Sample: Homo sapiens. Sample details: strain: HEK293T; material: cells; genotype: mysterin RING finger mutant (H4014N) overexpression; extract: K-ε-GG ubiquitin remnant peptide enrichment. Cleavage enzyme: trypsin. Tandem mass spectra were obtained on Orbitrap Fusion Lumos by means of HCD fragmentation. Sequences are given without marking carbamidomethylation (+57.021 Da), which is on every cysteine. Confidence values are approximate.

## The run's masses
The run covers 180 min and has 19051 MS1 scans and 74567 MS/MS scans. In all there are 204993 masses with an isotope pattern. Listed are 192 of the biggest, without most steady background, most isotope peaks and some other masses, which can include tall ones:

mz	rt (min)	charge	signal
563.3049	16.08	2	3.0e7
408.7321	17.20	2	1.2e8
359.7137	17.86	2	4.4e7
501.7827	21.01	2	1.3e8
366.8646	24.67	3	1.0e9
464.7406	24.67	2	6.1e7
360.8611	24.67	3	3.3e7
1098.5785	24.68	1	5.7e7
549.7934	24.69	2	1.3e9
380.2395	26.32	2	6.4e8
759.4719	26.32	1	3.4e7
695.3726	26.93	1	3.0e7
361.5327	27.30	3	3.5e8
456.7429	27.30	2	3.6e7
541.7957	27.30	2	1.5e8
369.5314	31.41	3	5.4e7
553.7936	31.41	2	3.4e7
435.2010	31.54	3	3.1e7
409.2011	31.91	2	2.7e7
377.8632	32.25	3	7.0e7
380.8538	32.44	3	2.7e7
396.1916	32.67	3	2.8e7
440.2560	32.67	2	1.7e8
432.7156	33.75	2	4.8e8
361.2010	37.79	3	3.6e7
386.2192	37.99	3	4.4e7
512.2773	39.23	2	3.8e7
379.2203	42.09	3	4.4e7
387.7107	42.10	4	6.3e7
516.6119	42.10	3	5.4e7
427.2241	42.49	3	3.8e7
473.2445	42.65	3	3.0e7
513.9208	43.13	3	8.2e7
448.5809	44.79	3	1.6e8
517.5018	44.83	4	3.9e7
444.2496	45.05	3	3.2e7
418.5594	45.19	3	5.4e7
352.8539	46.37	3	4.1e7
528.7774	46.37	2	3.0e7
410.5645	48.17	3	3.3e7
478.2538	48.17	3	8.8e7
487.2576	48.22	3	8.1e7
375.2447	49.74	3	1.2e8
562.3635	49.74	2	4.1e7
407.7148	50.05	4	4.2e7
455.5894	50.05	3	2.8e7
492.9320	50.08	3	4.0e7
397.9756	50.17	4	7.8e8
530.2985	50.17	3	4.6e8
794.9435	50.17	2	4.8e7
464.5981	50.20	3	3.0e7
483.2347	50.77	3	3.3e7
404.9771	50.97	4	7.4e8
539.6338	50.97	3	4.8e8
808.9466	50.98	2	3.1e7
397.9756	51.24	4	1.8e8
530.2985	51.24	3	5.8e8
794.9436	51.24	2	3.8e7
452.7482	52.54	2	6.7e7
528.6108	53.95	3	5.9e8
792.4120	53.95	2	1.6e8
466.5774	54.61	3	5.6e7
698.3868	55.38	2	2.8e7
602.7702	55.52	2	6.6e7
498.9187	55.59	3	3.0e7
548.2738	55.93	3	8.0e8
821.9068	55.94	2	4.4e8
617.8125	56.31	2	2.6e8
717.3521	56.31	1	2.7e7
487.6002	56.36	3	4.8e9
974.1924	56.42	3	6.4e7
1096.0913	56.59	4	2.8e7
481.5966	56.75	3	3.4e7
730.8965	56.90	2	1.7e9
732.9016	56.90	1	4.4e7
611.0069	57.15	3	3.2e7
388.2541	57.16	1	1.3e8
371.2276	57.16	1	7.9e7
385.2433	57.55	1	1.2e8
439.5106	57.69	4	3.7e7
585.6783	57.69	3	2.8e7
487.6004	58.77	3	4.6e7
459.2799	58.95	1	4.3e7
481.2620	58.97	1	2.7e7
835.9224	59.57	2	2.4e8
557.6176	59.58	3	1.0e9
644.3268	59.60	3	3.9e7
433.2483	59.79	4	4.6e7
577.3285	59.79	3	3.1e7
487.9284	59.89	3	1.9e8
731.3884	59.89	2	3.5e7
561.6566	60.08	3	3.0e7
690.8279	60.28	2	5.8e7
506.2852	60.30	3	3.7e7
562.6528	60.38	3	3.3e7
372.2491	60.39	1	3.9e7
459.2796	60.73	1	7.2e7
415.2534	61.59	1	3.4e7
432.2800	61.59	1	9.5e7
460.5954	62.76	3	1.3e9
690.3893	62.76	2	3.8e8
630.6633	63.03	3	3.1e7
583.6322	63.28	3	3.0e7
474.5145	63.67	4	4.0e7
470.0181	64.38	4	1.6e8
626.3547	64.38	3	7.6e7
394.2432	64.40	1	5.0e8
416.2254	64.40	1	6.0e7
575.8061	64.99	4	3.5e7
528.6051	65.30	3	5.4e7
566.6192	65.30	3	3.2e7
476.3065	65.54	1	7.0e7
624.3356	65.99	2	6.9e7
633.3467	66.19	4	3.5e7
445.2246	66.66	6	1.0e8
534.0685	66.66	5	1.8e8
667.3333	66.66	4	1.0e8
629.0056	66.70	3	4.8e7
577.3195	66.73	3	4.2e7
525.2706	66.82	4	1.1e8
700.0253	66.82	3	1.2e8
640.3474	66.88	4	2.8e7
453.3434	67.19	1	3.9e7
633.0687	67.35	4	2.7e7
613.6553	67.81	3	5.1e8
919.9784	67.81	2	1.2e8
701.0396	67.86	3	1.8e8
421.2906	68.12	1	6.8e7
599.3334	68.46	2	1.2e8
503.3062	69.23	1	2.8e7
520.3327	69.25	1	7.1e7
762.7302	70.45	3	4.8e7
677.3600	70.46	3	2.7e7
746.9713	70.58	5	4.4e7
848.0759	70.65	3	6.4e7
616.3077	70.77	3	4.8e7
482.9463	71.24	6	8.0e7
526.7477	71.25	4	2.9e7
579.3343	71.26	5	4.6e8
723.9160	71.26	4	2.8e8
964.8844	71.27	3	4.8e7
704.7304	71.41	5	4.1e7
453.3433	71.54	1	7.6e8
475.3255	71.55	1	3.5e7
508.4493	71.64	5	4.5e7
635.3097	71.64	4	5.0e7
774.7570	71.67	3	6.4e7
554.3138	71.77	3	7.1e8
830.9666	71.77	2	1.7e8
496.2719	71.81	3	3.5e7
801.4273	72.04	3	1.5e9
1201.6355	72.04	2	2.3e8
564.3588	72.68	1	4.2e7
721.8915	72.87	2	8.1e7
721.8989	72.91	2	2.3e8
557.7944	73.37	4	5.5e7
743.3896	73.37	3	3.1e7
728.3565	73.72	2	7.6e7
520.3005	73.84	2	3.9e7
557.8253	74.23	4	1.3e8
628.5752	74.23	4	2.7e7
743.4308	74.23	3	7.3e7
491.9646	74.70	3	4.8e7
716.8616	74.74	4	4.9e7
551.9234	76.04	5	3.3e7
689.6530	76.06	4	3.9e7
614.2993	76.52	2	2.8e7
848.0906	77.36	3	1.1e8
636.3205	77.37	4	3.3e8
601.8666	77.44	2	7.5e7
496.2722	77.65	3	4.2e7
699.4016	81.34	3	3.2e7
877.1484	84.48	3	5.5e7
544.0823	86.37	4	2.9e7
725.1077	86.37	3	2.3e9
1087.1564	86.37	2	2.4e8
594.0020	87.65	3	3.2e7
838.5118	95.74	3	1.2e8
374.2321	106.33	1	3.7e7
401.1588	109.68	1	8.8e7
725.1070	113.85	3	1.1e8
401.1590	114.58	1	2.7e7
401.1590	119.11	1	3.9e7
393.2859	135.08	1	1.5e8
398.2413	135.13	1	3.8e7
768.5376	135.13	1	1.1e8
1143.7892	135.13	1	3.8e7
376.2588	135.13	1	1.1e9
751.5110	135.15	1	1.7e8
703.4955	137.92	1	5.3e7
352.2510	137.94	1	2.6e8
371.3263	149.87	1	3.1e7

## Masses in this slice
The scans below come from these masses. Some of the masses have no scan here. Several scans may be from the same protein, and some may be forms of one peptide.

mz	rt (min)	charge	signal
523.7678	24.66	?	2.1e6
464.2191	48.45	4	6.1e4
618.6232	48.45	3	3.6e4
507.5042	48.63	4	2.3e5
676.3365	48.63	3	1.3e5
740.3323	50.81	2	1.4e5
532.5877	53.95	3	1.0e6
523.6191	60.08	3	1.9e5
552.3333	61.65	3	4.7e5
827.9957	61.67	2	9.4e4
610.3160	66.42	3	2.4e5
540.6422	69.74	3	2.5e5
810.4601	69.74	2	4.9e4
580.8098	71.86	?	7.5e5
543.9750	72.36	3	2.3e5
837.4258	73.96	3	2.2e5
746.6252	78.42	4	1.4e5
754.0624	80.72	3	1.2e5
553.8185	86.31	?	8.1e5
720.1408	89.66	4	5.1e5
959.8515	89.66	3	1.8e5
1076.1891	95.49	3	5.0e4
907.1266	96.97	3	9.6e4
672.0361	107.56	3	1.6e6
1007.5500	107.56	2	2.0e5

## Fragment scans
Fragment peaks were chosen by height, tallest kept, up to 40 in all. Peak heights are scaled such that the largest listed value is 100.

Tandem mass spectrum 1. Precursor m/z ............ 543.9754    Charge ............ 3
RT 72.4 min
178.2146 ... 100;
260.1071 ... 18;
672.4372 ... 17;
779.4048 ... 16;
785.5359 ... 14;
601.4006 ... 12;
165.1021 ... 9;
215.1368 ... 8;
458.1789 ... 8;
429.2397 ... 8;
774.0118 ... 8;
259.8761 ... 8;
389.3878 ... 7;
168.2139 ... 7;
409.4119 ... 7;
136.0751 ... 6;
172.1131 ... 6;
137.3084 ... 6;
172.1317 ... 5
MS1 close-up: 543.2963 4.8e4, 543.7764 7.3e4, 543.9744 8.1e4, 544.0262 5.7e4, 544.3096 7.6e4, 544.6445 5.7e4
Top candidate: CSAGQK(+114.04)VLASLIIR, 0.60 / something else, 0.40
From: DNA repair protein RAD50 (RAD50, Q92878), if the peptide is right
Labelled peaks:
y6: 672.4372
y7: 785.5359
y5: 601.4006

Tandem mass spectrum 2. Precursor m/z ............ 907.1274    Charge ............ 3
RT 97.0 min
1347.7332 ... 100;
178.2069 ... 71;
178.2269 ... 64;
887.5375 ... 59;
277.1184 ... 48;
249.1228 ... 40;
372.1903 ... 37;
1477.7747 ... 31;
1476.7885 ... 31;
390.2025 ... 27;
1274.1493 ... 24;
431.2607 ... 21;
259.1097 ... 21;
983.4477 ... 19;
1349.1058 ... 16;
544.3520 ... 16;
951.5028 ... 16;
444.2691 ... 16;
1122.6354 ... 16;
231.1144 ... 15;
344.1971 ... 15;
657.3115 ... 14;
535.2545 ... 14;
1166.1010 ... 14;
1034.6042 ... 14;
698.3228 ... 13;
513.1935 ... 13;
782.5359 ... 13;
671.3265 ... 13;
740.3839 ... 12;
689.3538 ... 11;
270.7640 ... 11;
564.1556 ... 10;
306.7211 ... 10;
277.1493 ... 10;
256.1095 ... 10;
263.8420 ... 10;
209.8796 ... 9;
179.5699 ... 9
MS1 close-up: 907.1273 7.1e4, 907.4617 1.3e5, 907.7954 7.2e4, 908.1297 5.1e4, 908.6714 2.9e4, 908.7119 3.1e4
Top candidate: EFIYYADVK(+114.04)EPESFPFVILGNK, 0.90
From: Ras-related protein Rab-9A (RAB9A, P51151)
Labelled peaks:
y12: 1347.7332
y8: 887.5375
b2: 277.1184
a2: 249.1228
b3-H2O: 372.1903
y13: 1476.7885
b3: 390.2025
y4: 431.2607
b2-H2O: 259.1097
b8-H2O: 983.4477
y5: 544.3520
y8++: 444.2691
int. PFV: 344.1971
b4-H2O: 535.2545
y9: 1034.6042
b5-H2O: 698.3228

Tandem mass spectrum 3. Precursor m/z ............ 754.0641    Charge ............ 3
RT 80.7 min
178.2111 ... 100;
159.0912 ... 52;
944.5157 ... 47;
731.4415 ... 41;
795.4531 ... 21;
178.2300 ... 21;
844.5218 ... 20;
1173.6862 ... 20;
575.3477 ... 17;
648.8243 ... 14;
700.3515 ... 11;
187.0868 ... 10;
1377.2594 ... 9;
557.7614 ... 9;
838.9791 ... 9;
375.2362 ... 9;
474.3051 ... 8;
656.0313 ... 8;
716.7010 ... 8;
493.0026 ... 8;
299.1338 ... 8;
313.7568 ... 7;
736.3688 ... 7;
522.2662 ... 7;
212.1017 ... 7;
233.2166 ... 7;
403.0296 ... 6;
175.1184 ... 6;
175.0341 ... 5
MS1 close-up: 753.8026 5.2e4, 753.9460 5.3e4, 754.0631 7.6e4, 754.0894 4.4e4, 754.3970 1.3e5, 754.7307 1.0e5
Top candidate: EGWPNSPYGVSK(+114.04)LGVTVLSR, 0.99
From: Carbonyl reductase [NADPH] 3 (CBR3, O75828)
Labelled peaks:
Imm-W: 159.0912
y17++: 944.5157
y7: 731.4415
y14++: 795.4531
y8: 844.5218
y10: 1173.6862
y5: 575.3477
y15++: 838.9791
y3: 375.2362
y4: 474.3051
int. PNS: 299.1338
int. PN: 212.1017
y1: 175.1184

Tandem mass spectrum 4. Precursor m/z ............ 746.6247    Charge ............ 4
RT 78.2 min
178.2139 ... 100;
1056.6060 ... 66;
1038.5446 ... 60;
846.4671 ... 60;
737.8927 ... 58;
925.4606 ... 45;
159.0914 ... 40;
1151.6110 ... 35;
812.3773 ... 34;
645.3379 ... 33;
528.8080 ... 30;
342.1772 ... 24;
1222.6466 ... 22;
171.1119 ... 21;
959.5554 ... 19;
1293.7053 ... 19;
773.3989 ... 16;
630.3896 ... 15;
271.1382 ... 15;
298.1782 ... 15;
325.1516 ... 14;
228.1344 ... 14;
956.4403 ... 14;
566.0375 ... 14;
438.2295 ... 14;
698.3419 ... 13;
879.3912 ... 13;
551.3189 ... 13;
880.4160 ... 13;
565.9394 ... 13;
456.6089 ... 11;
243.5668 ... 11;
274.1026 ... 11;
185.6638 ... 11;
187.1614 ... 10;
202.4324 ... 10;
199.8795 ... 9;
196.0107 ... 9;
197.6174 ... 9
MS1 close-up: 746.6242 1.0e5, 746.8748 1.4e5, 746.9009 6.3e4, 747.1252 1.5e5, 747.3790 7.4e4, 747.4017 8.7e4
Top candidate: AVLNNVIFCHQEDSNWPLSEGK(+114.04)ALK, 0.50 / AVLNNVIFCHQEDSNWPLSEGKALK(+114.04), 0.10 / something else, 0.40
The peaks do not settle the modification site.
From: DNA repair protein RAD50 (RAD50, Q92878), if the peptide is right
Labelled peaks (best match):
y9: 1056.6060
y7: 846.4671
Imm-W: 159.0914
y9++: 528.8080
int. LNN: 342.1772
b2: 171.1119
y8: 959.5554
y5: 630.3896
int. PLS: 298.1782
int. SEG: 274.1026

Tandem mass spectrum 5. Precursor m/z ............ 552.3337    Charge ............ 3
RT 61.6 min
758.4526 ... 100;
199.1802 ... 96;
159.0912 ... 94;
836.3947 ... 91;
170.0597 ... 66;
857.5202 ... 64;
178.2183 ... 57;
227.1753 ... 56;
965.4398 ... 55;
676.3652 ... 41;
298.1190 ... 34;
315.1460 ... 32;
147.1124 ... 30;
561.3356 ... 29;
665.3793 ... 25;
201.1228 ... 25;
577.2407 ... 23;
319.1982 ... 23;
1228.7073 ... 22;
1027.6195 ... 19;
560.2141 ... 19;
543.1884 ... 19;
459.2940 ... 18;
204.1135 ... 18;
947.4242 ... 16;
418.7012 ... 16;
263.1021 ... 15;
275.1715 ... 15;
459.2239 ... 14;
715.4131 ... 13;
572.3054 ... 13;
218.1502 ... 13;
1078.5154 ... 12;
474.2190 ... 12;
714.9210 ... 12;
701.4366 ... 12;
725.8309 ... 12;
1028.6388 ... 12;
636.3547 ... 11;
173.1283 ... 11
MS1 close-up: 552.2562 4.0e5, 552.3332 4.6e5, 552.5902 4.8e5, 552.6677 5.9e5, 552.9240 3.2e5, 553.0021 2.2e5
Top candidate: ILVTGGSGLVGK(+114.04)AIQK, 0.99
From: GDP-L-fucose synthase (GFUS, Q13630)
Labelled peaks:
y6: 758.4526
a2: 199.1802
y7: 857.5202
b2: 227.1753
y1: 147.1124
y13++: 665.3793
y12: 1228.7073
y9: 1027.6195
y4: 459.2940
y2: 275.1715
y14++: 714.9210
y5: 701.4366

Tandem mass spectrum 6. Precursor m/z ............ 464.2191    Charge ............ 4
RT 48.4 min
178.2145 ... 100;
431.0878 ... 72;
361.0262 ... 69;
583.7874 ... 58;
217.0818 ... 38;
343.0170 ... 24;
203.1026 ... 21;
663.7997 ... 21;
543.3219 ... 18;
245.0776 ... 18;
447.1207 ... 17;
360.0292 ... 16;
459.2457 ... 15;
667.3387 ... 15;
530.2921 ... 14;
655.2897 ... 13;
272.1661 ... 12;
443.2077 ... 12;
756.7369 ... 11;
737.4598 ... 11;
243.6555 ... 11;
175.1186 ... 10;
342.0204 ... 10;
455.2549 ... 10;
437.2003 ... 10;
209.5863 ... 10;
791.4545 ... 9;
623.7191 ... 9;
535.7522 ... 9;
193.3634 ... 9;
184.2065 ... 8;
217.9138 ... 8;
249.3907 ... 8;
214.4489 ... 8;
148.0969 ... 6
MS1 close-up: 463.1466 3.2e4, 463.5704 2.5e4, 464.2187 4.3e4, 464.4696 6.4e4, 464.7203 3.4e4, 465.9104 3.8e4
Top candidate: DELGICPCK(+114.04)HAFHR, 0.99
From: RING finger protein 24 (RNF24, Q9Y225)
Labelled peaks:
y8++: 583.7874
a2: 217.0818
y9++: 663.7997
b2: 245.0776
y3: 459.2457
y5: 667.3387
y4: 530.2921
y9-NH3++: 655.2897
y1: 175.1186

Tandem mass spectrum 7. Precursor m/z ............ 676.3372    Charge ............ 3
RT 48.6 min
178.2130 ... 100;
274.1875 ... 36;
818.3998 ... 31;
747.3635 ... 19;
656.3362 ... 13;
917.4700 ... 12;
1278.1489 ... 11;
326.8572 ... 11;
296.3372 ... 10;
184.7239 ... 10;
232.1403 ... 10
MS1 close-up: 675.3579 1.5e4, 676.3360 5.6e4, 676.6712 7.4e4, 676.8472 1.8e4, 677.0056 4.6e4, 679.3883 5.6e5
Top candidate: GNTFVHDPK(+114.04)VAQETDVR, 0.90
From: DNA repair protein RAD50 (RAD50, Q92878)
Labelled peaks:
y2: 274.1875
y7: 818.3998
y6: 747.3635
y8: 917.4700

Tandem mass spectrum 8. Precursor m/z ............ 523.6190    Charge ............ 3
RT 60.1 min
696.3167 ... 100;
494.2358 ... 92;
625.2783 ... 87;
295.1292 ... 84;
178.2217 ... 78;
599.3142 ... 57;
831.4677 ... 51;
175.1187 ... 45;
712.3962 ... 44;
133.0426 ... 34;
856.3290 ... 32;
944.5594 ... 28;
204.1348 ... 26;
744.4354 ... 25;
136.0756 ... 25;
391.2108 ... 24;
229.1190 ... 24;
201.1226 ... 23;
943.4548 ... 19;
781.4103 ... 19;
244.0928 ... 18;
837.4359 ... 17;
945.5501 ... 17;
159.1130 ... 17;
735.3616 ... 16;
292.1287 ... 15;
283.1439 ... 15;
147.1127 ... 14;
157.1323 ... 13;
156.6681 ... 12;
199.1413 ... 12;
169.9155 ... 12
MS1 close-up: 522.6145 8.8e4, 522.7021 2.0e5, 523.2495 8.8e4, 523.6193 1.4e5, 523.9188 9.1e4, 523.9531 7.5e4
Top candidate: VSFYQLSGK(+114.04)QIGK, 0.98
From: Intraflagellar transport protein 122 homolog (IFT122, Q9HBG6)
Labelled peaks:
y7: 831.4677
y8: 944.5594
y2: 204.1348
y6: 744.4354
Imm-Y: 136.0756
y3++: 159.1130
y1: 147.1127

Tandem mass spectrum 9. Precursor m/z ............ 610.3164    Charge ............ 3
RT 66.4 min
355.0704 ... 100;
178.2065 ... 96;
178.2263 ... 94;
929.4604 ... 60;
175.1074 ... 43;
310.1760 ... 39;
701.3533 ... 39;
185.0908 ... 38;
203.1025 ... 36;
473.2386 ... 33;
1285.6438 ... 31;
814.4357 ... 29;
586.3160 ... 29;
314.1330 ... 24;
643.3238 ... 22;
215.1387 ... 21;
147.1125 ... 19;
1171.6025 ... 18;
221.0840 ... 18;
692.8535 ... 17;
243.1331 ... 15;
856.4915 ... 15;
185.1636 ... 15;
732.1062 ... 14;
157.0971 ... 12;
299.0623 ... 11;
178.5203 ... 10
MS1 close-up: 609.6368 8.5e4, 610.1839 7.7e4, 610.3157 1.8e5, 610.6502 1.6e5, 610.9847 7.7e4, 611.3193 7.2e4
Top candidate: TTELVNK(+114.04)DLDIYYK, 0.99
From: DNA repair protein RAD50 (RAD50, Q92878)
Labelled peaks:
y7: 929.4604
a2: 175.1074
y2: 310.1760
y5: 701.3533
b2-H2O: 185.0908
b2: 203.1025
y3: 473.2386
y9: 1285.6438
y6: 814.4357
y4: 586.3160
b3-H2O: 314.1330
y9++: 643.3238
int. EL-CO: 215.1387
y1: 147.1125
y8: 1171.6025
y10++: 692.8535
int. EL: 243.1331

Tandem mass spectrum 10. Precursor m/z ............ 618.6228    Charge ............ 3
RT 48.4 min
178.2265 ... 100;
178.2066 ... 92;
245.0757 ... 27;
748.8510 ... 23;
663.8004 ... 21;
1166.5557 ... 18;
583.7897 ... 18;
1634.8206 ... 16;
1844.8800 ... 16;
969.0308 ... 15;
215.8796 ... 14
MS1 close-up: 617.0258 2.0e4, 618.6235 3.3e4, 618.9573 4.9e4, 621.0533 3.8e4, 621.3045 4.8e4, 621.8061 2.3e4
Same neutral mass as scan 6, in a different charge state and at about the same time. Shared peaks include scan 6's b2, y8++ and y9++.
Top candidate: DELGICPCK(+114.04)HAFHR, 0.90
From: RING finger protein 24 (RNF24, Q9Y225)
Labelled peaks:
b2: 245.0757
y11++: 748.8510
y9++: 663.8004
y8: 1166.5557
y8++: 583.7897

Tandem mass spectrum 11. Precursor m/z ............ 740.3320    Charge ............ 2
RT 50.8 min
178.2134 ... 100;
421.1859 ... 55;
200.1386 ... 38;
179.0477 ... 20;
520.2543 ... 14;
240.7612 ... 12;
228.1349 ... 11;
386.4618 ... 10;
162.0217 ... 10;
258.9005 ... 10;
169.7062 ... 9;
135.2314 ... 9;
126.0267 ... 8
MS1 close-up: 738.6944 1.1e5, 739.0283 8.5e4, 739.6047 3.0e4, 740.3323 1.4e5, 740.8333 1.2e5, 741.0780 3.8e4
Top candidate: NIDQCSEIVK(+114.04)C, 0.90
From: DNA repair protein RAD50 (RAD50, Q92878)
Labelled peaks:
y2: 421.1859
a2: 200.1386
y1: 179.0477
y3: 520.2543
b2: 228.1349

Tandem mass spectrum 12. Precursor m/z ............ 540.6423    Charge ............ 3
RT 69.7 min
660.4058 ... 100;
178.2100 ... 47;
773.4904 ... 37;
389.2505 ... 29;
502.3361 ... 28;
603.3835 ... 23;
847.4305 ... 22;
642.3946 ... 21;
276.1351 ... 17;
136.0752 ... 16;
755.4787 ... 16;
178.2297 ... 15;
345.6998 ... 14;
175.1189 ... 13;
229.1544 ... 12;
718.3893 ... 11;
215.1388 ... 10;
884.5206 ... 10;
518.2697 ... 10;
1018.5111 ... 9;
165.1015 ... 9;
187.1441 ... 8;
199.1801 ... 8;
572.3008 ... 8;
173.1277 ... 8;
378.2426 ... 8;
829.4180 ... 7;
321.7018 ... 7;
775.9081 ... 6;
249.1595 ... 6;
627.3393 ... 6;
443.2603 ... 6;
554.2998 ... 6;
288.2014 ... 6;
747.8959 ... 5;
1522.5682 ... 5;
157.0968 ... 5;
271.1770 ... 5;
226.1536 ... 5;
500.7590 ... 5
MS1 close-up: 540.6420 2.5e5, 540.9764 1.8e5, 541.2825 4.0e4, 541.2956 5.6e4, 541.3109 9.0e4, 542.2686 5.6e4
Top candidate: FQK(+114.04)SIELGTLTIR, 0.99
From: Intraflagellar transport protein 122 homolog (IFT122, Q9HBG6)
Labelled peaks:
y6: 660.4058
y7: 773.4904
y3: 389.2505
y4: 502.3361
y5: 603.3835
b6: 847.4305
y6-H2O: 642.3946
b2: 276.1351
y7-H2O: 755.4787
y1: 175.1189
b5: 718.3893
int. TL: 215.1388
y8-H2O: 884.5206
b3: 518.2697
int. TL-CO: 187.1441
int. K(+114.04)SIE: 572.3008
y7-H2O++: 378.2426
b6-H2O: 829.4180
y6-H2O++: 321.7018
y8-NH3++: 443.2603
y2: 288.2014
y2-NH3: 271.1770
b8-NH3++: 500.7590

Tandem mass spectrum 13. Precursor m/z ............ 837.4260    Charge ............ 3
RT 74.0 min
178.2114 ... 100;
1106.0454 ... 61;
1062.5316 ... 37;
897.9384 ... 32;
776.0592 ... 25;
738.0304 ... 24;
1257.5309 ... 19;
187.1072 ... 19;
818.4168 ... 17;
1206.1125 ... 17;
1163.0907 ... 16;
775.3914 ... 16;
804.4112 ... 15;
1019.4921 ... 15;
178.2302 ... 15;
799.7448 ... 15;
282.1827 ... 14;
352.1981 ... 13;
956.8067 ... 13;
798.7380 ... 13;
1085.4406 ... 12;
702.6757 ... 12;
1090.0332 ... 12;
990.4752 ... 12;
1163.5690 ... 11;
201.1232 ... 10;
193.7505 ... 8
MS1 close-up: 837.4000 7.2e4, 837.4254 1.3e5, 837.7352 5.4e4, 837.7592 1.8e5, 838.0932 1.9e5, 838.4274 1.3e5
Top candidate: VSLSSK(+114.04)CAEIDREMISSLGVSK, 0.60 / something else, 0.40
From: DNA repair protein RAD50 (RAD50, Q92878), if the peptide is right
Labelled peaks:
y19++: 1106.0454
y18++: 1062.5316
y16++: 897.9384
b2: 187.1072
y21++: 1206.1125
y20+++: 775.3914
b3-H2O: 282.1827

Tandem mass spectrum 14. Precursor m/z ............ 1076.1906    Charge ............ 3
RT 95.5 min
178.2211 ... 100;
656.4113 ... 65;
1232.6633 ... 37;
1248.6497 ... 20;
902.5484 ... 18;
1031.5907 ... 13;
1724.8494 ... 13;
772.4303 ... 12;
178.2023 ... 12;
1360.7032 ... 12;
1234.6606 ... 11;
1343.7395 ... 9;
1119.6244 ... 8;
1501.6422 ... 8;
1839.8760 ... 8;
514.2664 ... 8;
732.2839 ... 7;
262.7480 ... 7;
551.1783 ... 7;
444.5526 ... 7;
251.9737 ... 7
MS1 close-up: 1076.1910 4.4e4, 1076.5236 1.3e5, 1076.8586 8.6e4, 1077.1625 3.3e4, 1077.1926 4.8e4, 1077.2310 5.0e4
Top candidate: DSIGDEDPFTAK(+114.04)LSFEQGGSEFVPVVVSR, 0.60 / something else, 0.40
From: Intraflagellar transport protein 122 homolog (IFT122, Q9HBG6), if the peptide is right
Labelled peaks:
y6: 656.4113
y12: 1232.6633
y8: 902.5484
y9: 1031.5907

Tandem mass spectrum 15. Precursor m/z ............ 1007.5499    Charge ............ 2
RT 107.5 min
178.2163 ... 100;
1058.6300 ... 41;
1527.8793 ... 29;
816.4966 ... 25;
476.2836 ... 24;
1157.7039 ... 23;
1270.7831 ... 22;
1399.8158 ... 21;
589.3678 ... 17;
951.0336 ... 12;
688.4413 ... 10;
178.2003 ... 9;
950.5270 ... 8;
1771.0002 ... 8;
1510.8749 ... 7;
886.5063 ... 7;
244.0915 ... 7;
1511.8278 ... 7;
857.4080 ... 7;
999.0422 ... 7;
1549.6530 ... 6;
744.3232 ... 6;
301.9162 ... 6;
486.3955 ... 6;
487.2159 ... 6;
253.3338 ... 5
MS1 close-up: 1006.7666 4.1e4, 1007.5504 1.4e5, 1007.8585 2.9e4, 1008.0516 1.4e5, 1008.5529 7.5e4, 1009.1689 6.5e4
Top candidate: DQSGVQELVK(+114.04)QVLSTLR, 0.99
From: Armadillo repeat-containing protein 6 (ARMC6, Q6NXE6)
Labelled peaks:
y8: 1058.6300
y12: 1527.8793
y7: 816.4966
y4: 476.2836
y9: 1157.7039
y10: 1270.7831
y11: 1399.8158
y5: 589.3678
y6: 688.4413
y15: 1771.0002
y12-NH3: 1510.8749
b2: 244.0915
b8: 857.4080
p-NH3++: 999.0422
b7: 744.3232
b5: 487.2159

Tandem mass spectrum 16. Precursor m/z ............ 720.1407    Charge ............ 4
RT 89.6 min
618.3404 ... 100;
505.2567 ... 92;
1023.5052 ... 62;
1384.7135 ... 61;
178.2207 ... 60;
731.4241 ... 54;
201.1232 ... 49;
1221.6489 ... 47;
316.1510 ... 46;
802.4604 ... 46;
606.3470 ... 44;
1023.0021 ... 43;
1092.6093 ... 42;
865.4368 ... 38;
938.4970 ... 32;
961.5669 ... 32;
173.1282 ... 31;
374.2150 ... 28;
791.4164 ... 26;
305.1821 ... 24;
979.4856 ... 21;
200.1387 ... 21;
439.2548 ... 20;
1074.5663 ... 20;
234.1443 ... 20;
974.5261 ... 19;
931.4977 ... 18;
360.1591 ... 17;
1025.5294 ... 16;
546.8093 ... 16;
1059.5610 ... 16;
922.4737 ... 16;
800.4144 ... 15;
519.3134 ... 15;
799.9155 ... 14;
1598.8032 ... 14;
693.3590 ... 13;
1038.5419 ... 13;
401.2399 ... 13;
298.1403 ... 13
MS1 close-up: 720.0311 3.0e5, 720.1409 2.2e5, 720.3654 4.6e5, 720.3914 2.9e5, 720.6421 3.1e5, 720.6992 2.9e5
Top candidate: NLVAHGQAFSK(+114.04)PILDLGAEALIMQAR, 0.90
From: Armadillo repeat-containing protein 6 (ARMC6, Q6NXE6)
Labelled peaks:
y5: 618.3404
y4: 505.2567
y6: 731.4241
y7: 802.4604
y3: 374.2150
b8: 791.4164
a2: 200.1387
int. PILD: 439.2548
y8: 931.4977
y10: 1059.5610
b19++: 1038.5419

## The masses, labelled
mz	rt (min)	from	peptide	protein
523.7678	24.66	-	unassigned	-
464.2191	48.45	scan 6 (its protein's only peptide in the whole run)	DELGICPCK(+114.04)HAFHR	RNF24 (rests on one peptide)
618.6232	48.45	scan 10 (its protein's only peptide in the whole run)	DELGICPCK(+114.04)HAFHR	RNF24 (rests on one peptide)
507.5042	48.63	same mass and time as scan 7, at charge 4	GNTFVHDPK(+114.04)VAQETDVR	RAD50
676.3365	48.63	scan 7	GNTFVHDPK(+114.04)VAQETDVR	RAD50
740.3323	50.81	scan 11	NIDQCSEIVK(+114.04)C	RAD50
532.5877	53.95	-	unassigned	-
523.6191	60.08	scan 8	VSFYQLSGK(+114.04)QIGK	IFT122
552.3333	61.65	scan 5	ILVTGGSGLVGK(+114.04)AIQK	GFUS
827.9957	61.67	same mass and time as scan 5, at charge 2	ILVTGGSGLVGK(+114.04)AIQK	GFUS
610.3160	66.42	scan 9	TTELVNK(+114.04)DLDIYYK	RAD50
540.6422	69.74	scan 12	FQK(+114.04)SIELGTLTIR	IFT122
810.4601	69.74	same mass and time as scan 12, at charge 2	FQK(+114.04)SIELGTLTIR	IFT122
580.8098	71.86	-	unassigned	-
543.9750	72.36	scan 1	CSAGQK(+114.04)VLASLIIR (uncertain)	RAD50, if the peptide is right
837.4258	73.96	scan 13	VSLSSK(+114.04)CAEIDREMISSLGVSK (uncertain)	RAD50, if the peptide is right
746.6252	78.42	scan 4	AVLNNVIFCHQEDSNWPLSEGK(+114.04)ALK (uncertain)	RAD50, if the peptide is right
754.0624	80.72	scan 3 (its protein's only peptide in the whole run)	EGWPNSPYGVSK(+114.04)LGVTVLSR	CBR3 (rests on one peptide)
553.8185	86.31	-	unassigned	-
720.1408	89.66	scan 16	NLVAHGQAFSK(+114.04)PILDLGAEALIMQAR	ARMC6
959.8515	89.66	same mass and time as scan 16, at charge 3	NLVAHGQAFSK(+114.04)PILDLGAEALIMQAR	ARMC6
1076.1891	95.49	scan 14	DSIGDEDPFTAK(+114.04)LSFEQGGSEFVPVVVSR (uncertain)	IFT122, if the peptide is right
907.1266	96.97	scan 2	EFIYYADVK(+114.04)EPESFPFVILGNK	RAB9A
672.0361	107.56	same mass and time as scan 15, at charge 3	DQSGVQELVK(+114.04)QVLSTLR	ARMC6
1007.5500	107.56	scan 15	DQSGVQELVK(+114.04)QVLSTLR	ARMC6

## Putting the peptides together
- Scans 7, 9 and 11: 3 peptides of DNA repair protein RAD50 (RAD50, Q92878). These scans cover residues 63-79, 1113-1126 and 1292-1302 of its 1312 residues. Scans 1, 4 and 13 may belong here too.
- Scans 8 and 12: 2 peptides of Intraflagellar transport protein 122 homolog (IFT122, Q9HBG6). These scans cover residues 263-275 and 1031-1043 of its 1241 residues. Scan 14 may belong here too.
- Scans 15 and 16: 2 peptides of Armadillo repeat-containing protein 6 (ARMC6, Q6NXE6). These scans cover residues 336-352 and 440-465 of its 501 residues.